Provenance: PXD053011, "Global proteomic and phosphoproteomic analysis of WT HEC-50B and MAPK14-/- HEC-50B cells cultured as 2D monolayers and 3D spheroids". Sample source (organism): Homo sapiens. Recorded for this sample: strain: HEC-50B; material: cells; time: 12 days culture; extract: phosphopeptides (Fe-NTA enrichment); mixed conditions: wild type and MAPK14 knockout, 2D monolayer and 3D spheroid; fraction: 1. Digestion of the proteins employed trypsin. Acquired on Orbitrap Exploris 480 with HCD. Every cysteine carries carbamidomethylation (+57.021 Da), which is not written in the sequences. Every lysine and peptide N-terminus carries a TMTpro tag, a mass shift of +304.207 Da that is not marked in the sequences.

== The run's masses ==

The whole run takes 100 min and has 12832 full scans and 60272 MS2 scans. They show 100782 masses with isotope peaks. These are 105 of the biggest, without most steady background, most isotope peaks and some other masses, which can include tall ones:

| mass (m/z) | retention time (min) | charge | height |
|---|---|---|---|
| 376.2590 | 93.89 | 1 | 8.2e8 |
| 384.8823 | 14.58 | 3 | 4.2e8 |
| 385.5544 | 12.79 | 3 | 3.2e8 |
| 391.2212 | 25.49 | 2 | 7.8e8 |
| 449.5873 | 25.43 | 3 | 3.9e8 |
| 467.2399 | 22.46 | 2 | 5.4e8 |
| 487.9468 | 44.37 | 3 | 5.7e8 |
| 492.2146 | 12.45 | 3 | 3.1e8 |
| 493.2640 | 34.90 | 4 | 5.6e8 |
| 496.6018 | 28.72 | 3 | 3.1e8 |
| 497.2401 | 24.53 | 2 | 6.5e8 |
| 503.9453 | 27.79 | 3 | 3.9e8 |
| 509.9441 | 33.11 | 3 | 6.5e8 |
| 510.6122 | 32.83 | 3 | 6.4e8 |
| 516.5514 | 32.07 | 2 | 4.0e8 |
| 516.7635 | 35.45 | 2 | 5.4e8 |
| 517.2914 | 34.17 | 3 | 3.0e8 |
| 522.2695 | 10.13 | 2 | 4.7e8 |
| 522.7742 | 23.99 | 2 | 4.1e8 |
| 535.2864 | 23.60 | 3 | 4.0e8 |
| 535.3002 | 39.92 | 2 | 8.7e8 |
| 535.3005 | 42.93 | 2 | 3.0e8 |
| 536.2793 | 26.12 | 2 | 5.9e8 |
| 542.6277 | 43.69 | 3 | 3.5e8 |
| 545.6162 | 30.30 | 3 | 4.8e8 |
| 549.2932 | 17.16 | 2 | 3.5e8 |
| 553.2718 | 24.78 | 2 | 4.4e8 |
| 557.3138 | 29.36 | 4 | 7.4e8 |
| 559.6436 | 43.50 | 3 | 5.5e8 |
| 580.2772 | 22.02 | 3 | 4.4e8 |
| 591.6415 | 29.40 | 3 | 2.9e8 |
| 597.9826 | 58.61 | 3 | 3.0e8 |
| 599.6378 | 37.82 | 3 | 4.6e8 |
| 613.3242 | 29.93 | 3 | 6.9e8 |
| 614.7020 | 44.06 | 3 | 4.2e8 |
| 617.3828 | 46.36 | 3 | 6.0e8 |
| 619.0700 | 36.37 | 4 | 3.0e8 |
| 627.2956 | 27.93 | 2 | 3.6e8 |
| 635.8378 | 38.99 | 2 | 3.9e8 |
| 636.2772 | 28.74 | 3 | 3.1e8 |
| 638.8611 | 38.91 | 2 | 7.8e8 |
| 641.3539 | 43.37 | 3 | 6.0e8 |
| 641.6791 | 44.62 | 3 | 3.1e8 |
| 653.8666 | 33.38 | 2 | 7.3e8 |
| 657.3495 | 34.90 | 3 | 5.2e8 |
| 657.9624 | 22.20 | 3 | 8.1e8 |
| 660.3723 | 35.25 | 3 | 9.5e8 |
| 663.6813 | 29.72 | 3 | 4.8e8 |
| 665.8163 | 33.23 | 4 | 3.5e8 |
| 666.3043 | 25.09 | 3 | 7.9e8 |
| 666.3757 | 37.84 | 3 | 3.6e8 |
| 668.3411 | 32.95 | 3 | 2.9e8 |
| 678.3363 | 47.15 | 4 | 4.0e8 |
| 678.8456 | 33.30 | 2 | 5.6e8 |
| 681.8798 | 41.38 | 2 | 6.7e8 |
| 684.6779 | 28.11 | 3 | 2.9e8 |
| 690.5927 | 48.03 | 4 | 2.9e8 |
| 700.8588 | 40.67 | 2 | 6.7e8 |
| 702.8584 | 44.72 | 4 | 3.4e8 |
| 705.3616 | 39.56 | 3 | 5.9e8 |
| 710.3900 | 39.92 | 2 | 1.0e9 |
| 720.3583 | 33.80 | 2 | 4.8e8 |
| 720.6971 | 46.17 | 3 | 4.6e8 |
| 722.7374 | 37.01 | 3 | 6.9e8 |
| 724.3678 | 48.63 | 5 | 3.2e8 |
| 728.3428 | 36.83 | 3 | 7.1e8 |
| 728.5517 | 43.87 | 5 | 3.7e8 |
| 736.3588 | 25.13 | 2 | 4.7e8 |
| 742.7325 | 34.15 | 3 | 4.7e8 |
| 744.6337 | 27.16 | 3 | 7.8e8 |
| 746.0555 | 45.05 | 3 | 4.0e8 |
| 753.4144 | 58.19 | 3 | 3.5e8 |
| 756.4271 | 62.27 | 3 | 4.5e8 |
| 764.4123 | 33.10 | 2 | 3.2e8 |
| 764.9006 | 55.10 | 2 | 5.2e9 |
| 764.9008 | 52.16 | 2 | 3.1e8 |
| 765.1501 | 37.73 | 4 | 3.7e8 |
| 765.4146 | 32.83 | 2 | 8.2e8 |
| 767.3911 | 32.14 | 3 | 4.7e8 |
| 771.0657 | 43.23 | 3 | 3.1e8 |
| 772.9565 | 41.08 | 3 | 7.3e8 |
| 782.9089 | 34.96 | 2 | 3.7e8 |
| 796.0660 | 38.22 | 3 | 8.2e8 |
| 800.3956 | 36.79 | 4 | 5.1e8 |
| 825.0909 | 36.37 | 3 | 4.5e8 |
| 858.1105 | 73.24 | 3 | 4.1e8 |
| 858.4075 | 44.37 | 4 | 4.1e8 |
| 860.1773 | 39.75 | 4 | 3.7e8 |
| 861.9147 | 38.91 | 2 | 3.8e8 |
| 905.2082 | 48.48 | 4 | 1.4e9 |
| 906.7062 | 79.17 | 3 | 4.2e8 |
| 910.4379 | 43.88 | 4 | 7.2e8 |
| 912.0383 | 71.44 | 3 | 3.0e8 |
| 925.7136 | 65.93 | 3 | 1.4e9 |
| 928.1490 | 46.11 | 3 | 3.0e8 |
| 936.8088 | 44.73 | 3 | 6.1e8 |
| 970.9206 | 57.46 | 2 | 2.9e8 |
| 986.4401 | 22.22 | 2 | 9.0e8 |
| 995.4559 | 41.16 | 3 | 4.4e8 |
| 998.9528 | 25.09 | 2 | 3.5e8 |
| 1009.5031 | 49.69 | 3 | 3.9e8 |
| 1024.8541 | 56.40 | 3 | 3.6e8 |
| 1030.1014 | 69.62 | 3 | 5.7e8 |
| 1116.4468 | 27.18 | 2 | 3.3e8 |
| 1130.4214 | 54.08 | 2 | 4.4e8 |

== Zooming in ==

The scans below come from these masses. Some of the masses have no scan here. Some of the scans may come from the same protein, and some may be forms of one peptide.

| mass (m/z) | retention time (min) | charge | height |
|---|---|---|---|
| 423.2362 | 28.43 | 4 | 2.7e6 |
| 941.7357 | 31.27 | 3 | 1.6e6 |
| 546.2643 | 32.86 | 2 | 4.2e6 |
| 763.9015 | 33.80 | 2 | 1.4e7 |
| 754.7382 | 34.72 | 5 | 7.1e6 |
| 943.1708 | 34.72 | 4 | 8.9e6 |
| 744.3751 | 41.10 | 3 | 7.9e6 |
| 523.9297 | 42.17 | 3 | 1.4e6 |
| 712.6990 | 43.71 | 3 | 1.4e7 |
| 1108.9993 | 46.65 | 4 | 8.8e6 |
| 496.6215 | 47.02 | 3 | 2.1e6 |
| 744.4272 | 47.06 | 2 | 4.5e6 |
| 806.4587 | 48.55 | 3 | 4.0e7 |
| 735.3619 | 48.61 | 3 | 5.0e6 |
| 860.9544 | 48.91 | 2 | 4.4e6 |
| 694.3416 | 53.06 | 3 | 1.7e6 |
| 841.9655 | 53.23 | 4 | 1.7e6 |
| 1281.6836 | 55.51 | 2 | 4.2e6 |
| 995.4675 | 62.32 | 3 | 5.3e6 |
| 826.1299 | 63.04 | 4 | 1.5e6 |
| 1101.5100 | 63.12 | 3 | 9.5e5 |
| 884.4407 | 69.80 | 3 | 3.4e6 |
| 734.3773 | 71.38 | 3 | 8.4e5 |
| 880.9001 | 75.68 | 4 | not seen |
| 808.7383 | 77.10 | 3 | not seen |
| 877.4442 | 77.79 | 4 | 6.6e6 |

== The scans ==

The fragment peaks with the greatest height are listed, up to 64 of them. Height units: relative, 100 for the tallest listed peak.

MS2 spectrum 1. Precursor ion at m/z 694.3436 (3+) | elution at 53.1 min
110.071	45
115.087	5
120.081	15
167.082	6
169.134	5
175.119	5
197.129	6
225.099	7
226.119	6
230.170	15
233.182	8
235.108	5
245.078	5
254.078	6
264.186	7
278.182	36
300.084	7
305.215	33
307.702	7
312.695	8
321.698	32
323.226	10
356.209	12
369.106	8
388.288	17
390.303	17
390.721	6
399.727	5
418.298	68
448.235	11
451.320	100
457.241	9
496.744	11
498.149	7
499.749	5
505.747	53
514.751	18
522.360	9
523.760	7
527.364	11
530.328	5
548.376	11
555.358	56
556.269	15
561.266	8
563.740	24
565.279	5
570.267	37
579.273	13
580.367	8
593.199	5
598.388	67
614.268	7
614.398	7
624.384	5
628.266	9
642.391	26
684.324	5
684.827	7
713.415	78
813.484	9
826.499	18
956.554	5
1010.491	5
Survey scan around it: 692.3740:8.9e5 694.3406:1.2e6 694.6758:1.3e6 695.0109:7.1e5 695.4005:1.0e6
Assignment: IHSS[Phospho]SDDEIDFK, high
Fragment ions: imm(H) = 110.07, imm(F) = 120.08, HS internal = 225.10, DE internal = 245.08, b2^2 = 278.18, whole tag = 305.22, b3-18^2 = 312.70, b3^2 = 321.70, b4-98^2 = 356.21, a1 = 390.30, b5-98^2 = 399.73, b1 = 418.30, y1 = 451.32, b6-98^2 = 457.24, b7-98^2 = 514.75, a2 = 527.36, b2 = 555.36, b7^2 = 563.74, b8-98^2 = 579.27, y2 = 598.39, a3 = 614.40, b3-18 = 624.38, b8^2 = 628.27, b3 = 642.39, y3 = 713.42, y4 = 826.50

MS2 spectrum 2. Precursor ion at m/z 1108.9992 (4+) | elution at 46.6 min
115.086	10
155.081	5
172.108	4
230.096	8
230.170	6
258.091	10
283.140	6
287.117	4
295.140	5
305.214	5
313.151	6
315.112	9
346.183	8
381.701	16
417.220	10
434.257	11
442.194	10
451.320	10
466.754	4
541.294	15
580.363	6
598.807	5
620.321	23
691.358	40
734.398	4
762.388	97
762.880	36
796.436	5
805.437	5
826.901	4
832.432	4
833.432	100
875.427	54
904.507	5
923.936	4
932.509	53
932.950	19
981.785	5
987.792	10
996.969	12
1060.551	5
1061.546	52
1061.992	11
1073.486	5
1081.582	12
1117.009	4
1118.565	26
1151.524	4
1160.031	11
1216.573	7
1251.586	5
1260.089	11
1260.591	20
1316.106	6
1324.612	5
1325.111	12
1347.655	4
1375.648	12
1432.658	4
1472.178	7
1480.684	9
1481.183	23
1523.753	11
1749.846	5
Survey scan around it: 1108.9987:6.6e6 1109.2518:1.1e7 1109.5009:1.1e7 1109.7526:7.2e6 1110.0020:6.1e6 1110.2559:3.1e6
Assignment: EGEAAAVEGPCPSQESLS[Phospho]QEENPEPTEDERSEEK, high
Fragment ions: GP internal = 155.08, PC-28 internal = 230.10, PC internal = 258.09, PSQ-18 internal = 295.14, whole tag = 305.21, PSQ internal = 313.15, GPC internal = 315.11, b1 = 434.26, PSQE internal = 442.19, y1 = 451.32, y6^2 = 541.29, y2 = 580.36, y7^2 = 598.81, b3 = 620.32, b4 = 691.36, y4 = 796.44, a6 = 805.44, y11^2 = 826.90, b6 = 833.43, y12^2 = 875.43, a7 = 904.51, y13-17^2 = 923.94, b7 = 932.51, y14^2 = 996.97, b8 = 1061.55, y6 = 1081.58, y16-17^2 = 1117.01, b9 = 1118.57, y17-98^2 = 1160.03, y18-98^2 = 1216.57, y19-98^2 = 1260.09, y19-98^2 13C = 1260.59, y20-98^2 = 1324.61, y20-98^2 13C = 1325.11, a11 = 1347.66, b11 = 1375.65, y23-98^2 = 1480.68, y23-98^2 13C = 1481.18, y10 = 1523.75, y12 = 1749.85

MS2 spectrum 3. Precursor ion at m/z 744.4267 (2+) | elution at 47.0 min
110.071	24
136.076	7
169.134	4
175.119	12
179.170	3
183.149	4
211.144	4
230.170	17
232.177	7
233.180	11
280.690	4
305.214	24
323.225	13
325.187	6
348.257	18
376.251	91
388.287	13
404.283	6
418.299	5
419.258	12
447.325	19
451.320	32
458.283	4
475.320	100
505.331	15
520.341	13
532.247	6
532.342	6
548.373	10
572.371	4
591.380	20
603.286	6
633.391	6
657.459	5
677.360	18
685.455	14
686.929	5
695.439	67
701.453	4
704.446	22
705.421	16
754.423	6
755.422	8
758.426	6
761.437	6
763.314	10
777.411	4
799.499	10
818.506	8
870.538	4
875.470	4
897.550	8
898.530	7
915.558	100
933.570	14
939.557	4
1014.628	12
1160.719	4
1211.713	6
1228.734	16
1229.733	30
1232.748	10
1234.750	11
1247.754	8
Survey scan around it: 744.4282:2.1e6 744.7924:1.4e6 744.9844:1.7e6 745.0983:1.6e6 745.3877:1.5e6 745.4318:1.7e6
Assignment: AVPLNAS[Phospho]K, very high
Fragment ions: PL-28 internal = 183.15, PL internal = 211.14, whole tag = 305.21, PLN internal = 325.19, a1 = 348.26, b1 = 376.25, a2 = 447.33, y1 = 451.32, y6-98^2 = 458.28, b2 = 475.32, y2-98 = 520.34, b3 = 572.37, y3-98 = 591.38, a4 = 657.46, b4 = 685.46, p-98^2 = 695.44, y4-98 = 705.42, b5 = 799.50, y5-98 = 818.51, b6 = 870.54, y6-98 = 915.56, b7-98 = 939.56, y7-98 = 1014.63

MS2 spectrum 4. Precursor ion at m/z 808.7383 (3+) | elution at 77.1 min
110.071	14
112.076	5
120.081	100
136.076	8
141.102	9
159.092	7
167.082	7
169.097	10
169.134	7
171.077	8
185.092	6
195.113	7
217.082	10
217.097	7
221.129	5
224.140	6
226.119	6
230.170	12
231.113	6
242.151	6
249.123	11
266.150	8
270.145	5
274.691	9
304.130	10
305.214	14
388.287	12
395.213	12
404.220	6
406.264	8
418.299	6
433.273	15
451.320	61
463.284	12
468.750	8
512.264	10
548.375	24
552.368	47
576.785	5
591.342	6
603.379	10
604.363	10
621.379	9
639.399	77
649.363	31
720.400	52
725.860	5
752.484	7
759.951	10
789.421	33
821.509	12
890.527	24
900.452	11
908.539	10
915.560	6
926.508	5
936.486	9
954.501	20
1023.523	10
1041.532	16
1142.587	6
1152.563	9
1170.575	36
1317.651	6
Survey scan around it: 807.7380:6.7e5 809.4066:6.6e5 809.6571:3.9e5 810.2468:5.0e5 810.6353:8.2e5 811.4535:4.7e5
Assignment: TGWASFSEFTSS[Phospho]LSTK, moderate / TGWASFSEFTS[Phospho]SLSTK, very low
Fragment ions for the first candidate: imm(F) = 120.08, imm(W) = 159.09, SE internal = 217.08, FT-28 internal = 221.13, FT-18 internal = 231.11, FT internal = 249.12, whole tag = 305.21, b1 = 406.26, y1 = 451.32, b2 = 463.28, y2 = 552.37, y3 = 639.40, b3 = 649.36, b4 = 720.40, y4 = 752.48, b5-18 = 789.42, y5-98 = 821.51, y6-98 = 908.54, a6 = 926.51, b6-18 = 936.49, b6 = 954.50, b7-18 = 1023.52, b7 = 1041.53, a8 = 1142.59, b8-18 = 1152.56, b8 = 1170.58, b9 = 1317.65

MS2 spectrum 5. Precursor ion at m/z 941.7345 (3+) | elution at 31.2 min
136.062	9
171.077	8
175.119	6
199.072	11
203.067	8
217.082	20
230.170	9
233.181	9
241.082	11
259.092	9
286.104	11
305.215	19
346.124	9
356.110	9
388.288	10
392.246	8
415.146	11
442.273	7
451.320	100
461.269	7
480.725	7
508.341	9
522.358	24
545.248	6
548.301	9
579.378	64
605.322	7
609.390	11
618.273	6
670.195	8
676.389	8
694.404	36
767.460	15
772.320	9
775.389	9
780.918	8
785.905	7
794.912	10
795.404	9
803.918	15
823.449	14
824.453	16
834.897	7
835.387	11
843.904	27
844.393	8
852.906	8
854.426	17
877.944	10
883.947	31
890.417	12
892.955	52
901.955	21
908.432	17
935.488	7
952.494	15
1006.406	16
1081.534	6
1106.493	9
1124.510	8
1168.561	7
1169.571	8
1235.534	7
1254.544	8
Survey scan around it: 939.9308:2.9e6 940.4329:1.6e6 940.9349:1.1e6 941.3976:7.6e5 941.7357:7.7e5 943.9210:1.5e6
Assignment: SS[Phospho]SGSTDSEESTDSEEEDGAK isolated at M+1, low / SSS[Phospho]GSTDSEESTDSEEEDGAK isolated at M+1, very low
Fragment ions for the first candidate: whole tag = 305.22, SEE internal = 346.12, b1 = 392.25, y1 = 451.32, b2-98 = 461.27, y2 = 522.36, b3-98 = 548.30, y3 = 579.38, b4-98 = 605.32, y4-18 = 676.39, y4 = 694.40, b5-18 = 772.32, y5 = 823.45, y5 13C = 824.45, b7-98 = 908.43, y6 = 952.49, b7 = 1006.41, y7 = 1081.53, b9-98 = 1124.51, y8 = 1168.56, y8 13C = 1169.57

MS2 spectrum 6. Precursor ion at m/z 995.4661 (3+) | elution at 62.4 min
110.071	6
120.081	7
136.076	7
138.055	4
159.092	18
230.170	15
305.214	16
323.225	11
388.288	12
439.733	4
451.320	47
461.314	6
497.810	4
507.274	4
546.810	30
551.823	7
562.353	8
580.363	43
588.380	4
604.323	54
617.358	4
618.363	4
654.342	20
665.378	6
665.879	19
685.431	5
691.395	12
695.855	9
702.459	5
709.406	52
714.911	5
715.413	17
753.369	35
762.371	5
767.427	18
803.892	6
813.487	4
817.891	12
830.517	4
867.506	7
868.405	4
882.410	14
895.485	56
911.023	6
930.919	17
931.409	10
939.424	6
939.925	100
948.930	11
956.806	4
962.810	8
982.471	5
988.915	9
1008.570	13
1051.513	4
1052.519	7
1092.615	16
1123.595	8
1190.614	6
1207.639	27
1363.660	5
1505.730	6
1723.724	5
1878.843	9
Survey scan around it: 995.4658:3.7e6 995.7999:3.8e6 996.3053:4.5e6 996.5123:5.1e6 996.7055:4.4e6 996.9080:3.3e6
Assignment: RIQQFDDGGS[Phospho]DEEDIWEEK, very high
Fragment ions: imm(F) = 120.08, imm(W) = 159.09, whole tag = 305.21, y4-17^2 = 439.73, y1 = 451.32, b1 = 461.31, b6^2 = 546.81, y2-18 = 562.35, y2 = 580.36, b7^2 = 604.32, b3-17 = 685.43, y3-18 = 691.40, b10-98^2 = 695.86, b3 = 702.46, y3 = 709.41, b11-98^2 = 753.37, b4-17 = 813.49, b12-98^2 = 817.89, b4 = 830.52, b13-98^2 = 882.41, y4 = 895.49, b13^2 = 931.41, b14-98^2 = 939.93, p-98^3 = 962.81, b14^2 = 988.92, y5 = 1008.57, b6 = 1092.62, y6 = 1123.60, b7-17 = 1190.61, b7 = 1207.64, y8-18 = 1363.66, b11-98 = 1505.73, b14-98 = 1878.84

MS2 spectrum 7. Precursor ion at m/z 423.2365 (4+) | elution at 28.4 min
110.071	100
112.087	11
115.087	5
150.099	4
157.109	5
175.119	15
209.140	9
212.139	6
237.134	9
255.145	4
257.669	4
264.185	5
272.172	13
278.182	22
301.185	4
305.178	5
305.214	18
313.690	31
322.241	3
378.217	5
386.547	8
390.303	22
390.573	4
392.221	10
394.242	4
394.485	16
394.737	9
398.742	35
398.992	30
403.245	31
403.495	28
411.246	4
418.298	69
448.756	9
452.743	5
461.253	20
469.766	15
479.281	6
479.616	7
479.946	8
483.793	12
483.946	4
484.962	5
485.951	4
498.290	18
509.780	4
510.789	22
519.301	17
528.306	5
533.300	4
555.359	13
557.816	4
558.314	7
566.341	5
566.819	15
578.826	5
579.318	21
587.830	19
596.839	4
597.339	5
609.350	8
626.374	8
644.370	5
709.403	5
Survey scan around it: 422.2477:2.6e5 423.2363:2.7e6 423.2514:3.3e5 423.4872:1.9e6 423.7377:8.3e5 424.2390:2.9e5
Assignment: IHVSRS[Phospho]PTRPR, high / IHVS[Phospho]RSPTRPR, very low
Fragment ions for the first candidate: imm(H) = 110.07, imm(R-17) = 112.09, y1-18 = 157.11, y1 = 175.12, HV-28 internal = 209.14, HV internal = 237.13, y2-17 = 255.15, y2 = 272.17, b2^2 = 278.18, y5-17^2 = 305.18, whole tag = 305.21, y5^2 = 313.69, a1 = 390.30, p-98^4 = 398.74, p-98^4 13C = 398.99, y3-17 = 411.25, b1 = 418.30, y8-98^2 = 469.77, b6-98^2 = 483.79, y9-98^2 = 519.30, b2 = 555.36, y10-98^2 = 587.83, y5-17 = 609.35, y5 = 626.37

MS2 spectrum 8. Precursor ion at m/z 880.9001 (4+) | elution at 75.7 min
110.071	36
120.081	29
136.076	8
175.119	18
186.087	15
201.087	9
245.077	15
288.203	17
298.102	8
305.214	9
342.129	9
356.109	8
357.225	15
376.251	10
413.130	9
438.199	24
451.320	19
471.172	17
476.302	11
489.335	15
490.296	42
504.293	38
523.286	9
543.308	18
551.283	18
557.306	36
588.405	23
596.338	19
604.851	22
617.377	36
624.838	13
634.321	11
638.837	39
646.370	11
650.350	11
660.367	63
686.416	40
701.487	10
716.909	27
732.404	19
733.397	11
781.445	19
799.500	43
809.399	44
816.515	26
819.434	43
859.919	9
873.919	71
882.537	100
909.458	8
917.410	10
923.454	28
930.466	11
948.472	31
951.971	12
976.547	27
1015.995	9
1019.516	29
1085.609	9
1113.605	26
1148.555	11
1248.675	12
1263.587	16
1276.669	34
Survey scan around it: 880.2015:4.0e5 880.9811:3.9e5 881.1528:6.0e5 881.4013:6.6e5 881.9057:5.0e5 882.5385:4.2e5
Assignment: ALVLDCHYPEDEVGQEDEAESDIFS[Phospho]IR, very high
Fragment ions: imm(H) = 110.07, imm(F) = 120.08, imm(Y) = 136.08, y1 = 175.12, GQ internal = 186.09, EA internal = 201.09, ED internal = 245.08, y2 = 288.20, whole tag = 305.21, PED internal = 342.13, y3-98 = 357.23, b1 = 376.25, PEDE internal = 471.17, b2 = 489.34, y4-98 = 504.29, b7^2 = 557.31, b3 = 588.41, y5-98 = 617.38, b8^2 = 638.84, b4 = 701.49, y6-98 = 732.40, b11^2 = 809.40, b5 = 816.52, y7-98 = 819.43, b12^2 = 873.92, y7 = 917.41, b13^2 = 923.45, y8-98 = 948.47, b14^2 = 951.97, b6 = 976.55, b15^2 = 1016.00, y9-98 = 1019.52, a7 = 1085.61, b7 = 1113.61, y10-98 = 1148.56, a8 = 1248.68, y11-98 = 1263.59, b8 = 1276.67

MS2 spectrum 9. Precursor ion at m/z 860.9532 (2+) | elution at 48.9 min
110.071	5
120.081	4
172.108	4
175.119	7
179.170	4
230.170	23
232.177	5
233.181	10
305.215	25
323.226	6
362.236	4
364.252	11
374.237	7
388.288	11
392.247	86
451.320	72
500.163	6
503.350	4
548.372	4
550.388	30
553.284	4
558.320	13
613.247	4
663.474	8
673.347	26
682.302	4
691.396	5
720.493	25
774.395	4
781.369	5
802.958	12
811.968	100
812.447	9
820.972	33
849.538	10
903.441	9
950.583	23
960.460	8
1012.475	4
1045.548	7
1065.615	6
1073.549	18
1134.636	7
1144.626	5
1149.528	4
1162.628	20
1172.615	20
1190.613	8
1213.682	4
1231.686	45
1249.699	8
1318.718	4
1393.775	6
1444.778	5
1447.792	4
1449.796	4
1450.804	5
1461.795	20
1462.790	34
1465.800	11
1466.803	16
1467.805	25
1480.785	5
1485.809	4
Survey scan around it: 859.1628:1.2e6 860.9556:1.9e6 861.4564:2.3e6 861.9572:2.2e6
Assignment: SPS[Phospho]DTEGLVK, high
Fragment ions: whole tag = 305.22, a1 = 364.25, b1 = 392.25, y1 = 451.32, y2 = 550.39, b3-98 = 558.32, y3 = 663.47, b4-98 = 673.35, y4 = 720.49, b5-98 = 774.40, p-98^2 = 811.97, y5 = 849.54, b6-98 = 903.44, y6 = 950.58, b7-98 = 960.46, y7 = 1065.62, b8-98 = 1073.55, y8-98 = 1134.64, b9-98 = 1172.62, y9-98 = 1231.69

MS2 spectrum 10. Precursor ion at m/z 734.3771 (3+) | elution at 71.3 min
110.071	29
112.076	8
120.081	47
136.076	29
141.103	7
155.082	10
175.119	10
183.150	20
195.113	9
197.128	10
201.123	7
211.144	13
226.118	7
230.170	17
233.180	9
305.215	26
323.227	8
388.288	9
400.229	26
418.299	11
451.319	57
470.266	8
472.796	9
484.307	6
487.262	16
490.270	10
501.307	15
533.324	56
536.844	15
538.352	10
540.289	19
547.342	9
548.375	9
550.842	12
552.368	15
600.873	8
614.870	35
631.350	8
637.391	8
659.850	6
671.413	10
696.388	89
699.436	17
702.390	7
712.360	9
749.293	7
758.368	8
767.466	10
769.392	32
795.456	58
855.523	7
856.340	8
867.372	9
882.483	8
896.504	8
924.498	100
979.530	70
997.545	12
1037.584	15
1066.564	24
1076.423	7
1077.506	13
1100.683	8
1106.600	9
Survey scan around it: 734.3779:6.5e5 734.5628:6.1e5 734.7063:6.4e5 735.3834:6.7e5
Assignment: LDYVELSPLTQAS[Phospho]PQR, high
Fragment ions: imm(Y) = 136.08, y1 = 175.12, PL-28 internal = 183.15, LS internal = 201.12, PL internal = 211.14, PQ internal = 226.12, whole tag = 305.22, y3 = 400.23, b1 = 418.30, y9-98^2 = 490.27, b2 = 533.32, y5-98 = 540.29, b3 = 696.39, y6-17 = 749.29, a4 = 767.47, y7-98 = 769.39, b4 = 795.46, y7 = 867.37, y8-98 = 882.48, a5 = 896.50, b5 = 924.50, y9-98 = 979.53, b6 = 1037.58, y10-98 = 1066.56, y9 = 1077.51, b7-18 = 1106.60

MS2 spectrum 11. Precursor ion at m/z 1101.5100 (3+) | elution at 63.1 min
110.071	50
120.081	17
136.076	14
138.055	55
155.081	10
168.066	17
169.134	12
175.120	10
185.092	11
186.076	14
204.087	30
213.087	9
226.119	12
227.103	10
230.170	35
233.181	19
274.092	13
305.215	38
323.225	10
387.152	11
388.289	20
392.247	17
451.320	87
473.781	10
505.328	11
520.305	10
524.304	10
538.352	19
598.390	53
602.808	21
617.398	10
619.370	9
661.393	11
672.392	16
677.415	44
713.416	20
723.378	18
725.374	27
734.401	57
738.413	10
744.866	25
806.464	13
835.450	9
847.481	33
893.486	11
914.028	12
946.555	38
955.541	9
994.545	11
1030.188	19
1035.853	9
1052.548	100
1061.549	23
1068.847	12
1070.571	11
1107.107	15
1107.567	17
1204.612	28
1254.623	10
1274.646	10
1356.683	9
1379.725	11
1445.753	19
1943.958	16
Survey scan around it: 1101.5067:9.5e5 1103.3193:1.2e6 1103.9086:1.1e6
Assignment: NTVDLVTTCHIHSS[Phospho]S[Phospho]DDEIDFK isolated at M+1, low / NTVDLVTTCHIHS[Phospho]SS[Phospho]DDEIDFK isolated at M+1, very low / NTVDLVTTCHIHS[Phospho]S[Phospho]SDDEIDFK isolated at M+1, very low
Fragment ions for the first candidate: imm(H) = 110.07, imm(F) = 120.08, whole tag = 305.22, y1 = 451.32, b2 = 520.31, y2 = 598.39, b3 = 619.37, y3 = 713.42, b10^2 = 723.38, b4 = 734.40, b5 = 847.48, b6 = 946.56, y5 = 955.54, y6 = 1070.57, y8-98 = 1254.62

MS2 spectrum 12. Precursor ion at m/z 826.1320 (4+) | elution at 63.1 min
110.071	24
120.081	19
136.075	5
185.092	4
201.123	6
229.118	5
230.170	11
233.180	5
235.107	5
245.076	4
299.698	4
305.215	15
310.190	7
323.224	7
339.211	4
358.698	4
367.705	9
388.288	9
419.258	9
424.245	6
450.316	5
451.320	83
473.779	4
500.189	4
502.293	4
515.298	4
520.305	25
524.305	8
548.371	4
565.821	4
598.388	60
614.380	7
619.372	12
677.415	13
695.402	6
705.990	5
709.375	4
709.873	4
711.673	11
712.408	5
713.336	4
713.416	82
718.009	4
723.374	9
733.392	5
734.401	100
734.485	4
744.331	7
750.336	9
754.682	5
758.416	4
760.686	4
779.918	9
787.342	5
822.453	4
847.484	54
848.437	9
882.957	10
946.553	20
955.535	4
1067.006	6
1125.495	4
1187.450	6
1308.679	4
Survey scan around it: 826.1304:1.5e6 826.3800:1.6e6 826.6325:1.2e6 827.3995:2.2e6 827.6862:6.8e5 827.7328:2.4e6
Assignment: NTVDLVTTCHIHS[Phospho]SS[Phospho]DDEIDFK, low / NTVDLVTTCHIHS[Phospho]S[Phospho]SDDEIDFK, very low / NTVDLVTTCHIHSS[Phospho]S[Phospho]DDEIDFK, very low
Fragment ions for the first candidate: imm(H) = 110.07, imm(F) = 120.08, TV internal = 201.12, DL internal = 229.12, DE internal = 245.08, y2^2 = 299.70, whole tag = 305.22, b1 = 419.26, y1 = 451.32, TTCH internal = 500.19, b2-18 = 502.29, b2 = 520.31, y2 = 598.39, b3 = 619.37, y3-18 = 695.40, y3 = 713.42, b10^2 = 723.37, b4 = 734.40, b11^2 = 779.92, b5 = 847.48, b12^2 = 848.44, b13-98^2 = 882.96, b6 = 946.55, y5 = 955.54, b9 = 1308.68

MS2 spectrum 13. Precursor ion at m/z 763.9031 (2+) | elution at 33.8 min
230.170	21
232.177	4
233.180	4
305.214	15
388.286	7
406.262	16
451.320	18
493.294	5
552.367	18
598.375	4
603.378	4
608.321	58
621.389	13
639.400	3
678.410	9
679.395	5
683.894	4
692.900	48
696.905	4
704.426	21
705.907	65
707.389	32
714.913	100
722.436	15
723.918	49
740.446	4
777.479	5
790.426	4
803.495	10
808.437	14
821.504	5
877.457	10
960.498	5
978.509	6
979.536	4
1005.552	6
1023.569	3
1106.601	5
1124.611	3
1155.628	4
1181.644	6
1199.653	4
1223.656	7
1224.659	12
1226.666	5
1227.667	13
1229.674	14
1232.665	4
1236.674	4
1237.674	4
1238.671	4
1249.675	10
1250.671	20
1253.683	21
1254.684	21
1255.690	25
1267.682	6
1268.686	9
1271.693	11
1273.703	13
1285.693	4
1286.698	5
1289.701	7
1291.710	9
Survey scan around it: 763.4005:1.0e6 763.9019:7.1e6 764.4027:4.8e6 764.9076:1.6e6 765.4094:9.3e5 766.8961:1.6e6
Assignment: TSDVTS[Phospho]TK, high / TSDVT[Phospho]STK, very low
Fragment ions for the first candidate: whole tag = 305.21, b1 = 406.26, y1 = 451.32, b2 = 493.29, y2 = 552.37, b3 = 608.32, y3-98 = 621.39, a4 = 679.40, b4 = 707.39, p-98^2 = 714.91, y4-98 = 722.44, b5-18 = 790.43, b5 = 808.44, y5-98 = 821.50, b6-98 = 877.46, b7-98 = 978.51, y7-98 = 1023.57

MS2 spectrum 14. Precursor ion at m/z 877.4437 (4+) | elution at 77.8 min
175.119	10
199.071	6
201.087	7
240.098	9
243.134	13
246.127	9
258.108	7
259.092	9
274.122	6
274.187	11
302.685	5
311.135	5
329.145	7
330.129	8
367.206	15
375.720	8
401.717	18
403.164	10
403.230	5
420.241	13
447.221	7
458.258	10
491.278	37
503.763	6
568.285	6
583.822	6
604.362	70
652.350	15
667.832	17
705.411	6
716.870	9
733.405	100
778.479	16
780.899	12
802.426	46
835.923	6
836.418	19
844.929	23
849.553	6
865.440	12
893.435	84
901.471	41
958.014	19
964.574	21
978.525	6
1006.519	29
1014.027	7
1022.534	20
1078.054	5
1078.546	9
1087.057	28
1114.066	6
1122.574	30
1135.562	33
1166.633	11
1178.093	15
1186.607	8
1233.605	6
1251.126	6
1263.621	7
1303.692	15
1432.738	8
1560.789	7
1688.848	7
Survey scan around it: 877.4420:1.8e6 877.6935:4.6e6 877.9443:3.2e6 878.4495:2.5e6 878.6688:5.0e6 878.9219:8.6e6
Assignment: DALECLEQAEEIIQQEHSDKEEVR, very high
Fragment ions: y1 = 175.12, AE internal = 201.09, EQ-18 internal = 240.10, LE internal = 243.13, CL-28 internal = 246.13, EQ internal = 258.11, EE internal = 259.09, CL internal = 274.12, y2 = 274.19, EQA-18 internal = 311.14, EQA internal = 329.15, AEE internal = 330.13, LEC internal = 403.16, y3 = 403.23, b1 = 420.24, b2 = 491.28, y7^2 = 583.82, b3 = 604.36, y8^2 = 652.35, a4 = 705.41, y9^2 = 716.87, b4 = 733.41, y10^2 = 780.90, y11-18^2 = 835.92, y11-17^2 = 836.42, y11^2 = 844.93, a5 = 865.44, b5 = 893.44, y12^2 = 901.47, y13^2 = 958.01, y5 = 964.57, a6 = 978.53, b6 = 1006.52, y14-17^2 = 1014.03, y14^2 = 1022.53, y15-18^2 = 1078.05, y15^2 = 1087.06, y16-17^2 = 1114.07, y16^2 = 1122.57, b7 = 1135.56, y7 = 1166.63, y17-17^2 = 1178.09, y17^2 = 1186.61, y18^2 = 1251.13, b8 = 1263.62, y8 = 1303.69, y9 = 1432.74, y10 = 1560.79, y11 = 1688.85

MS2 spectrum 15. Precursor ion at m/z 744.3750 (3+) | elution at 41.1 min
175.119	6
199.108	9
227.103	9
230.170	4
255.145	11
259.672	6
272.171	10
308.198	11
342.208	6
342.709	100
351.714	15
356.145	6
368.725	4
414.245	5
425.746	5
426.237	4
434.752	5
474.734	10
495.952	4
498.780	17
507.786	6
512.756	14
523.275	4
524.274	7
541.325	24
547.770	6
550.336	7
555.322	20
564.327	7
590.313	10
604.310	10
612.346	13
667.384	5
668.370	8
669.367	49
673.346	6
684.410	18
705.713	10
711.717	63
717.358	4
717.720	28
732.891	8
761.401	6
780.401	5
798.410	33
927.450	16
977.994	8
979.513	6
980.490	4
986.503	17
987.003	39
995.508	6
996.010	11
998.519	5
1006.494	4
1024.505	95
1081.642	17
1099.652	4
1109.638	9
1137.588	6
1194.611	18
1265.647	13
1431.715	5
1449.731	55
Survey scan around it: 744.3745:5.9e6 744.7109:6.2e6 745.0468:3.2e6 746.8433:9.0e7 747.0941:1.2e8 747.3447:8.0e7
Assignment: RGPS[Phospho]PSAGLPEEGPTAAPR, very high
Fragment ions: y1 = 175.12, PT internal = 199.11, PE internal = 227.10, y2-17 = 255.15, b2^2 = 259.67, y2 = 272.17, b3^2 = 308.20, b4-98^2 = 342.71, PEE internal = 356.15, y4 = 414.25, PSAGL internal = 426.24, b6-98^2 = 434.75, b6-18^2 = 474.73, b8-98^2 = 498.78, y10^2 = 512.76, b8^2 = 547.77, b9-98^2 = 555.32, b9^2 = 604.31, y6 = 612.35, b11-98^2 = 668.37, y7 = 669.37, b4-98 = 684.41, p-98^3 = 711.72, b11^2 = 717.36, b12-98^2 = 732.89, b13-98^2 = 761.40, y8-18 = 780.40, y8 = 798.41, y9 = 927.45, y10-18 = 1006.49, y10 = 1024.51, b9-98 = 1109.64, y11 = 1137.59, y12 = 1194.61, y13 = 1265.65, y15-18 = 1431.72, y15 = 1449.73

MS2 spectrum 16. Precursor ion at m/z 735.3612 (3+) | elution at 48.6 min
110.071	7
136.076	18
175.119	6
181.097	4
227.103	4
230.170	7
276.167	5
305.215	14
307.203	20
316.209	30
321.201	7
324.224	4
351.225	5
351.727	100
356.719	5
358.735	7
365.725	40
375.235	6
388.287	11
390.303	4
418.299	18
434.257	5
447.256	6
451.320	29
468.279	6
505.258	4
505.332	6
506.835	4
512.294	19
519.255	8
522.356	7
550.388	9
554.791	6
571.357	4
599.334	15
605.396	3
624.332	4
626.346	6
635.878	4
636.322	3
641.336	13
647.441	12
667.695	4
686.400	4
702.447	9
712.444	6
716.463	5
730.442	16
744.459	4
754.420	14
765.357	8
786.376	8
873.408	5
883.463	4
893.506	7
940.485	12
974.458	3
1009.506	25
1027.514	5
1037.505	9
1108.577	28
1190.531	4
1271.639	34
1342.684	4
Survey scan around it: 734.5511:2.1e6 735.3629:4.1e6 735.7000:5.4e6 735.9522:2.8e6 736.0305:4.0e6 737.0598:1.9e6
Assignment: YTGCSTSESLS[Phospho]PVK, very high
Fragment ions: imm(Y) = 136.08, whole tag = 305.22, y3^2 = 324.22, y4-98^2 = 358.74, y1 = 451.32, b1 = 468.28, y2 = 550.39, b3 = 626.35, y3 = 647.44, y4-98 = 716.46, b4 = 786.38, b5 = 873.41, b6 = 974.46, b8 = 1190.53

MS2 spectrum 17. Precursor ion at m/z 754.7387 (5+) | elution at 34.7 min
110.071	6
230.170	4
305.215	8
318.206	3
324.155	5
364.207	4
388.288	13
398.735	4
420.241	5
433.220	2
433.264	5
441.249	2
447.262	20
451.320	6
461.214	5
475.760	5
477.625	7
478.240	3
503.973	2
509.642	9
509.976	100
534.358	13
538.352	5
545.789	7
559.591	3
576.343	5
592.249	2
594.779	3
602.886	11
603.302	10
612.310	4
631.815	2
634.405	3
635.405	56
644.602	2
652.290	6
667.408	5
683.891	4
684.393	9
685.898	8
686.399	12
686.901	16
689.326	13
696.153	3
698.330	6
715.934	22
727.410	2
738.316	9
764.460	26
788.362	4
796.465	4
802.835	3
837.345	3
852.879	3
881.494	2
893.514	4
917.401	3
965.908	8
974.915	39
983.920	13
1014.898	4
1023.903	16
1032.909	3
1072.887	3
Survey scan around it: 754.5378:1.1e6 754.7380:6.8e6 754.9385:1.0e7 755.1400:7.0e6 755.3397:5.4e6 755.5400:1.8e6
Assignment: DRPHAS[Phospho]GT[Phospho]DGDES[Phospho]EEDPPEHKPSK, very high
Fragment ions: imm(H) = 110.07, whole tag = 305.22, y3^2 = 318.21, PPE internal = 324.16, b1 = 420.24, b5^2 = 441.25, y1 = 451.32, PPEH internal = 461.21, b6-98^2 = 475.76, y7^3 = 477.63, y8^3 = 509.98, y4^2 = 534.36, y2 = 538.35, b2 = 576.34, b8-98^2 = 594.78, y5^2 = 602.89, y3 = 635.41, b9-98^2 = 652.29, y6^2 = 667.41, y7^2 = 715.93, b11-98^2 = 738.32, y8^2 = 764.46, PEHK internal = 796.47, b12-98^2 = 802.84, b5 = 881.49, PPEHK internal = 893.51, b16-98^2 = 1072.89

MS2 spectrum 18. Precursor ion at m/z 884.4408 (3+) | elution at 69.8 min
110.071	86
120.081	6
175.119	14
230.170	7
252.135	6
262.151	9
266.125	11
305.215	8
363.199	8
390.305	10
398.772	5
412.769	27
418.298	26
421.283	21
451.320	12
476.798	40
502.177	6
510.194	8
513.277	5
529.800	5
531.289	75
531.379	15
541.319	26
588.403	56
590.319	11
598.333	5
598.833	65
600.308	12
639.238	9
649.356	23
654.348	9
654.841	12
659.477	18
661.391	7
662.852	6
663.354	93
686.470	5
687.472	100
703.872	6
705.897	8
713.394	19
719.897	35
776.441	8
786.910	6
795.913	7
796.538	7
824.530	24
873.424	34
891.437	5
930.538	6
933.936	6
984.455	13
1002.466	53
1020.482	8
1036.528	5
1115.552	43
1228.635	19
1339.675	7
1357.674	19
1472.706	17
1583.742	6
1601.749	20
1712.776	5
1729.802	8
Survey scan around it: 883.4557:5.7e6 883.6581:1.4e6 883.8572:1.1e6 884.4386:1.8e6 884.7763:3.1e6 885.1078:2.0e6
Assignment: IIGVHQEDELLECLS[Phospho]PATSR, very high
Fragment ions: imm(H) = 110.07, y1 = 175.12, y2 = 262.15, HQ internal = 266.13, whole tag = 305.22, y3 = 363.20, a1 = 390.31, b5^2 = 412.77, b1 = 418.30, b6^2 = 476.80, QEDE internal = 502.18, HQED internal = 510.19, y5-18 = 513.28, y5 = 531.29, b2 = 531.38, b7^2 = 541.32, b3 = 588.40, b8-17^2 = 590.32, b8^2 = 598.83, y6-98 = 600.31, b9-18^2 = 654.35, b9-17^2 = 654.84, a4 = 659.48, b9^2 = 663.35, b4 = 687.47, y7-98 = 713.39, b10^2 = 719.90, b11^2 = 776.44, a5 = 796.54, b5 = 824.53, y8-98 = 873.42, y16-98^2 = 933.94, y9-98 = 1002.47, y10-98 = 1115.55, y11-98 = 1228.64, y12-98 = 1357.67, y13-98 = 1472.71, y14-98 = 1601.75, y15-98 = 1729.80

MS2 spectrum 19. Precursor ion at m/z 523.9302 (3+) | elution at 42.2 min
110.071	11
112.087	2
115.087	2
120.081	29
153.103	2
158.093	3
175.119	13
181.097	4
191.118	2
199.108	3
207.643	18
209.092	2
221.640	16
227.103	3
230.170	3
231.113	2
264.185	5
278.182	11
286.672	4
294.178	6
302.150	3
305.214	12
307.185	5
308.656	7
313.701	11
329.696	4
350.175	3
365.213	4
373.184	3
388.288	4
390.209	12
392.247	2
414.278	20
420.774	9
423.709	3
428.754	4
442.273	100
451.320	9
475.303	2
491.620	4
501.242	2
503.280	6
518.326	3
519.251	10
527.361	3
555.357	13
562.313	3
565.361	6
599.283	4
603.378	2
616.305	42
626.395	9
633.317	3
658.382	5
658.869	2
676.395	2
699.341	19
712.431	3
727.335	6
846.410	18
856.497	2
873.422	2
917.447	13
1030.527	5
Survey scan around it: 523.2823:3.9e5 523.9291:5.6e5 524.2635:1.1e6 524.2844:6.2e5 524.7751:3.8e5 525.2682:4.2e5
Assignment: HIAFT[Phospho]PESQR, very high
Fragment ions: imm(H) = 110.07, imm(R-17) = 112.09, imm(F) = 120.08, y1-17 = 158.09, y1 = 175.12, PE-28 internal = 199.11, PE-18 internal = 209.09, b1^2 = 221.64, PE internal = 227.10, b2^2 = 278.18, whole tag = 305.21, y5^2 = 308.66, b3^2 = 313.70, y6-98^2 = 350.18, y3-17 = 373.18, y3 = 390.21, a1 = 414.28, y7-98^2 = 423.71, b5-98^2 = 428.75, b1 = 442.27, y4-18 = 501.24, y4 = 519.25, a2 = 527.36, b2 = 555.36, y5-17 = 599.28, y5 = 616.31, b3 = 626.40, y6-98 = 699.34, y7-98 = 846.41, b5-98 = 856.50, y8-98 = 917.45, y9-98 = 1030.53

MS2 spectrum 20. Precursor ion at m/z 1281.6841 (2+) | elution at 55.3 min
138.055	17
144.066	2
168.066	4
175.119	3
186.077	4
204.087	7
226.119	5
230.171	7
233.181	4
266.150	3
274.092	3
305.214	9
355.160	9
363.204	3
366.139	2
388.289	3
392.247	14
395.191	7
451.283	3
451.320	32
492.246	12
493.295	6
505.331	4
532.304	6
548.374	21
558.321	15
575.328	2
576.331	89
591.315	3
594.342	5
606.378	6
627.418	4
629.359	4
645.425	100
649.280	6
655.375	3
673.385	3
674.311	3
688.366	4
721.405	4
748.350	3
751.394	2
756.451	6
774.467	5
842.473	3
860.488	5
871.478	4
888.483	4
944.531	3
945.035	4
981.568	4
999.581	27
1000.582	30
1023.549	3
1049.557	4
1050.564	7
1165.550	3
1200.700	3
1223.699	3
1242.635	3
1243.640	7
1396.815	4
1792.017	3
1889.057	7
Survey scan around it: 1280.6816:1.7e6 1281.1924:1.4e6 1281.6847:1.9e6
Assignment: no reliable match

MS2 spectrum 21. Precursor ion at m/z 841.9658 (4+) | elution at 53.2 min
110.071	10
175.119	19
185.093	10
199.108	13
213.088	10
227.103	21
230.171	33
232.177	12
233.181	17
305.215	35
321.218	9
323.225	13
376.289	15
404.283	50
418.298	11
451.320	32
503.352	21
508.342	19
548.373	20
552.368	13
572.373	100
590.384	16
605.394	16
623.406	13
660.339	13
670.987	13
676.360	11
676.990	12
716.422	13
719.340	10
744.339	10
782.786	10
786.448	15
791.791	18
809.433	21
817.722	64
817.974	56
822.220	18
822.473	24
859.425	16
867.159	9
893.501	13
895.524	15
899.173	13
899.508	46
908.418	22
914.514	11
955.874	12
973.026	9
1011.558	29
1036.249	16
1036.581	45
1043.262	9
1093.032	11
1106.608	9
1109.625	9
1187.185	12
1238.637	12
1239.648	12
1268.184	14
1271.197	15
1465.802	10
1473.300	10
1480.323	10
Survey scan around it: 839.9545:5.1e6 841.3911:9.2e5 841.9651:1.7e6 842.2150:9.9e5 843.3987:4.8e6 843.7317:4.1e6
Assignment: VVS[Phospho]PPEPEKEEAAKEEATK, high
Fragment ions: whole tag = 305.22, a1 = 376.29, b1 = 404.28, y1 = 451.32, b2 = 503.35, y2 = 552.37, b3-98 = 572.37, y3-18 = 605.39, y3 = 623.41, b6-98 = 895.52, y16^3 = 899.17

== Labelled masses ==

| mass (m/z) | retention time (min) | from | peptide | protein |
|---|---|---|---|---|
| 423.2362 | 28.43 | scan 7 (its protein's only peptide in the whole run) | IHVSRS[Phospho]PTRPR (site uncertain) | ZNF672 (rests on one peptide) |
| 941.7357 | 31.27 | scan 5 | SS[Phospho]SGSTDSEESTDSEEEDGAK isolated at M+1 (site uncertain) | PPP6R3 |
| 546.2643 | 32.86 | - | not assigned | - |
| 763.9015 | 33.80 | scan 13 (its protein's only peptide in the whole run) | TSDVTS[Phospho]TK (site uncertain) | DDX6 (rests on one peptide) |
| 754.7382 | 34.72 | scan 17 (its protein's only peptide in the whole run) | DRPHAS[Phospho]GT[Phospho]DGDES[Phospho]EEDPPEHKPSK | TGS1 (rests on one peptide) |
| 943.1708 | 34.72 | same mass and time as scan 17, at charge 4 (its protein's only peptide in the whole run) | DRPHAS[Phospho]GT[Phospho]DGDES[Phospho]EEDPPEHKPSK | TGS1 (rests on one peptide) |
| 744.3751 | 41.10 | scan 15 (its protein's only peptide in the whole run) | RGPS[Phospho]PSAGLPEEGPTAAPR | TRIOBP (rests on one peptide) |
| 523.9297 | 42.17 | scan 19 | HIAFT[Phospho]PESQR | PPP6R3 |
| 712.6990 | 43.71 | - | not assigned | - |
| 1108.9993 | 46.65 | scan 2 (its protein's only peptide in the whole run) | EGEAAAVEGPCPSQESLS[Phospho]QEENPEPTEDERSEEK | METTL16 (rests on one peptide) |
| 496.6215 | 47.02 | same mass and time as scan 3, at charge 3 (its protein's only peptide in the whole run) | AVPLNAS[Phospho]K | VAPA (rests on one peptide) |
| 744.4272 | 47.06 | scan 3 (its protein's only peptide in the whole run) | AVPLNAS[Phospho]K | VAPA (rests on one peptide) |
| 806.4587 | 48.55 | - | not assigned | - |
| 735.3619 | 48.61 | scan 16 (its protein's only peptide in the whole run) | YTGCSTSESLS[Phospho]PVK | MPZL1 (rests on one peptide) |
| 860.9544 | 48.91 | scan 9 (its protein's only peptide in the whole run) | SPS[Phospho]DTEGLVK | MPZL1 (rests on one peptide) |
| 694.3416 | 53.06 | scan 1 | IHSS[Phospho]SDDEIDFK | PPP6R3 |
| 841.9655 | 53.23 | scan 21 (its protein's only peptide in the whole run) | VVS[Phospho]PPEPEKEEAAKEEATK | CCAR2 (rests on one peptide) |
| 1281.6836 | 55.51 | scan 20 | not assigned | - |
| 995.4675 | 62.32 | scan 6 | RIQQFDDGGS[Phospho]DEEDIWEEK | PPP6R3 |
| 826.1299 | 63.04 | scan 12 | NTVDLVTTCHIHS[Phospho]SS[Phospho]DDEIDFK (site uncertain) | PPP6R3 |
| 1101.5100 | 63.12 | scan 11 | NTVDLVTTCHIHSS[Phospho]S[Phospho]DDEIDFK isolated at M+1 (site uncertain) | PPP6R3 |
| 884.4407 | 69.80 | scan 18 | IIGVHQEDELLECLS[Phospho]PATSR | USP7 |
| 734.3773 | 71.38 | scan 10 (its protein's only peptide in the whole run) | LDYVELSPLTQAS[Phospho]PQR | TRIOBP (rests on one peptide) |
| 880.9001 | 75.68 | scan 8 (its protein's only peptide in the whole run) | ALVLDCHYPEDEVGQEDEAESDIFS[Phospho]IR | C1QBP (rests on one peptide) |
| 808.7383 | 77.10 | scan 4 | TGWASFSEFTSS[Phospho]LSTK (site uncertain) | PPP6R3 |
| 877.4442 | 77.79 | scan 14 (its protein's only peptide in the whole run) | DALECLEQAEEIIQQEHSDKEEVR | IFIT5 (rests on one peptide) |

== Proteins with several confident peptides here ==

- Scans 1, 4, 5, 6, 11, 12 and 19: 6 peptides of Serine/threonine-protein phosphatase 6 regulatory subunit 3 (PPP6R3, Q5H9R7). These scans cover residues 511-532, 608-636, 638-658 and 718-733 of its 873 residues.
- Scans 9 and 16: 2 peptides of Myelin protein zero-like protein 1 (MPZL1, O95297). These scans cover residues 200-213 and 219-228 of its 269 residues.
- Scans 10 and 15: 2 peptides of TRIO and F-actin-binding protein (TRIOBP, Q9H2D6). These scans cover residues 85-103 and 1943-1958 of its 2365 residues.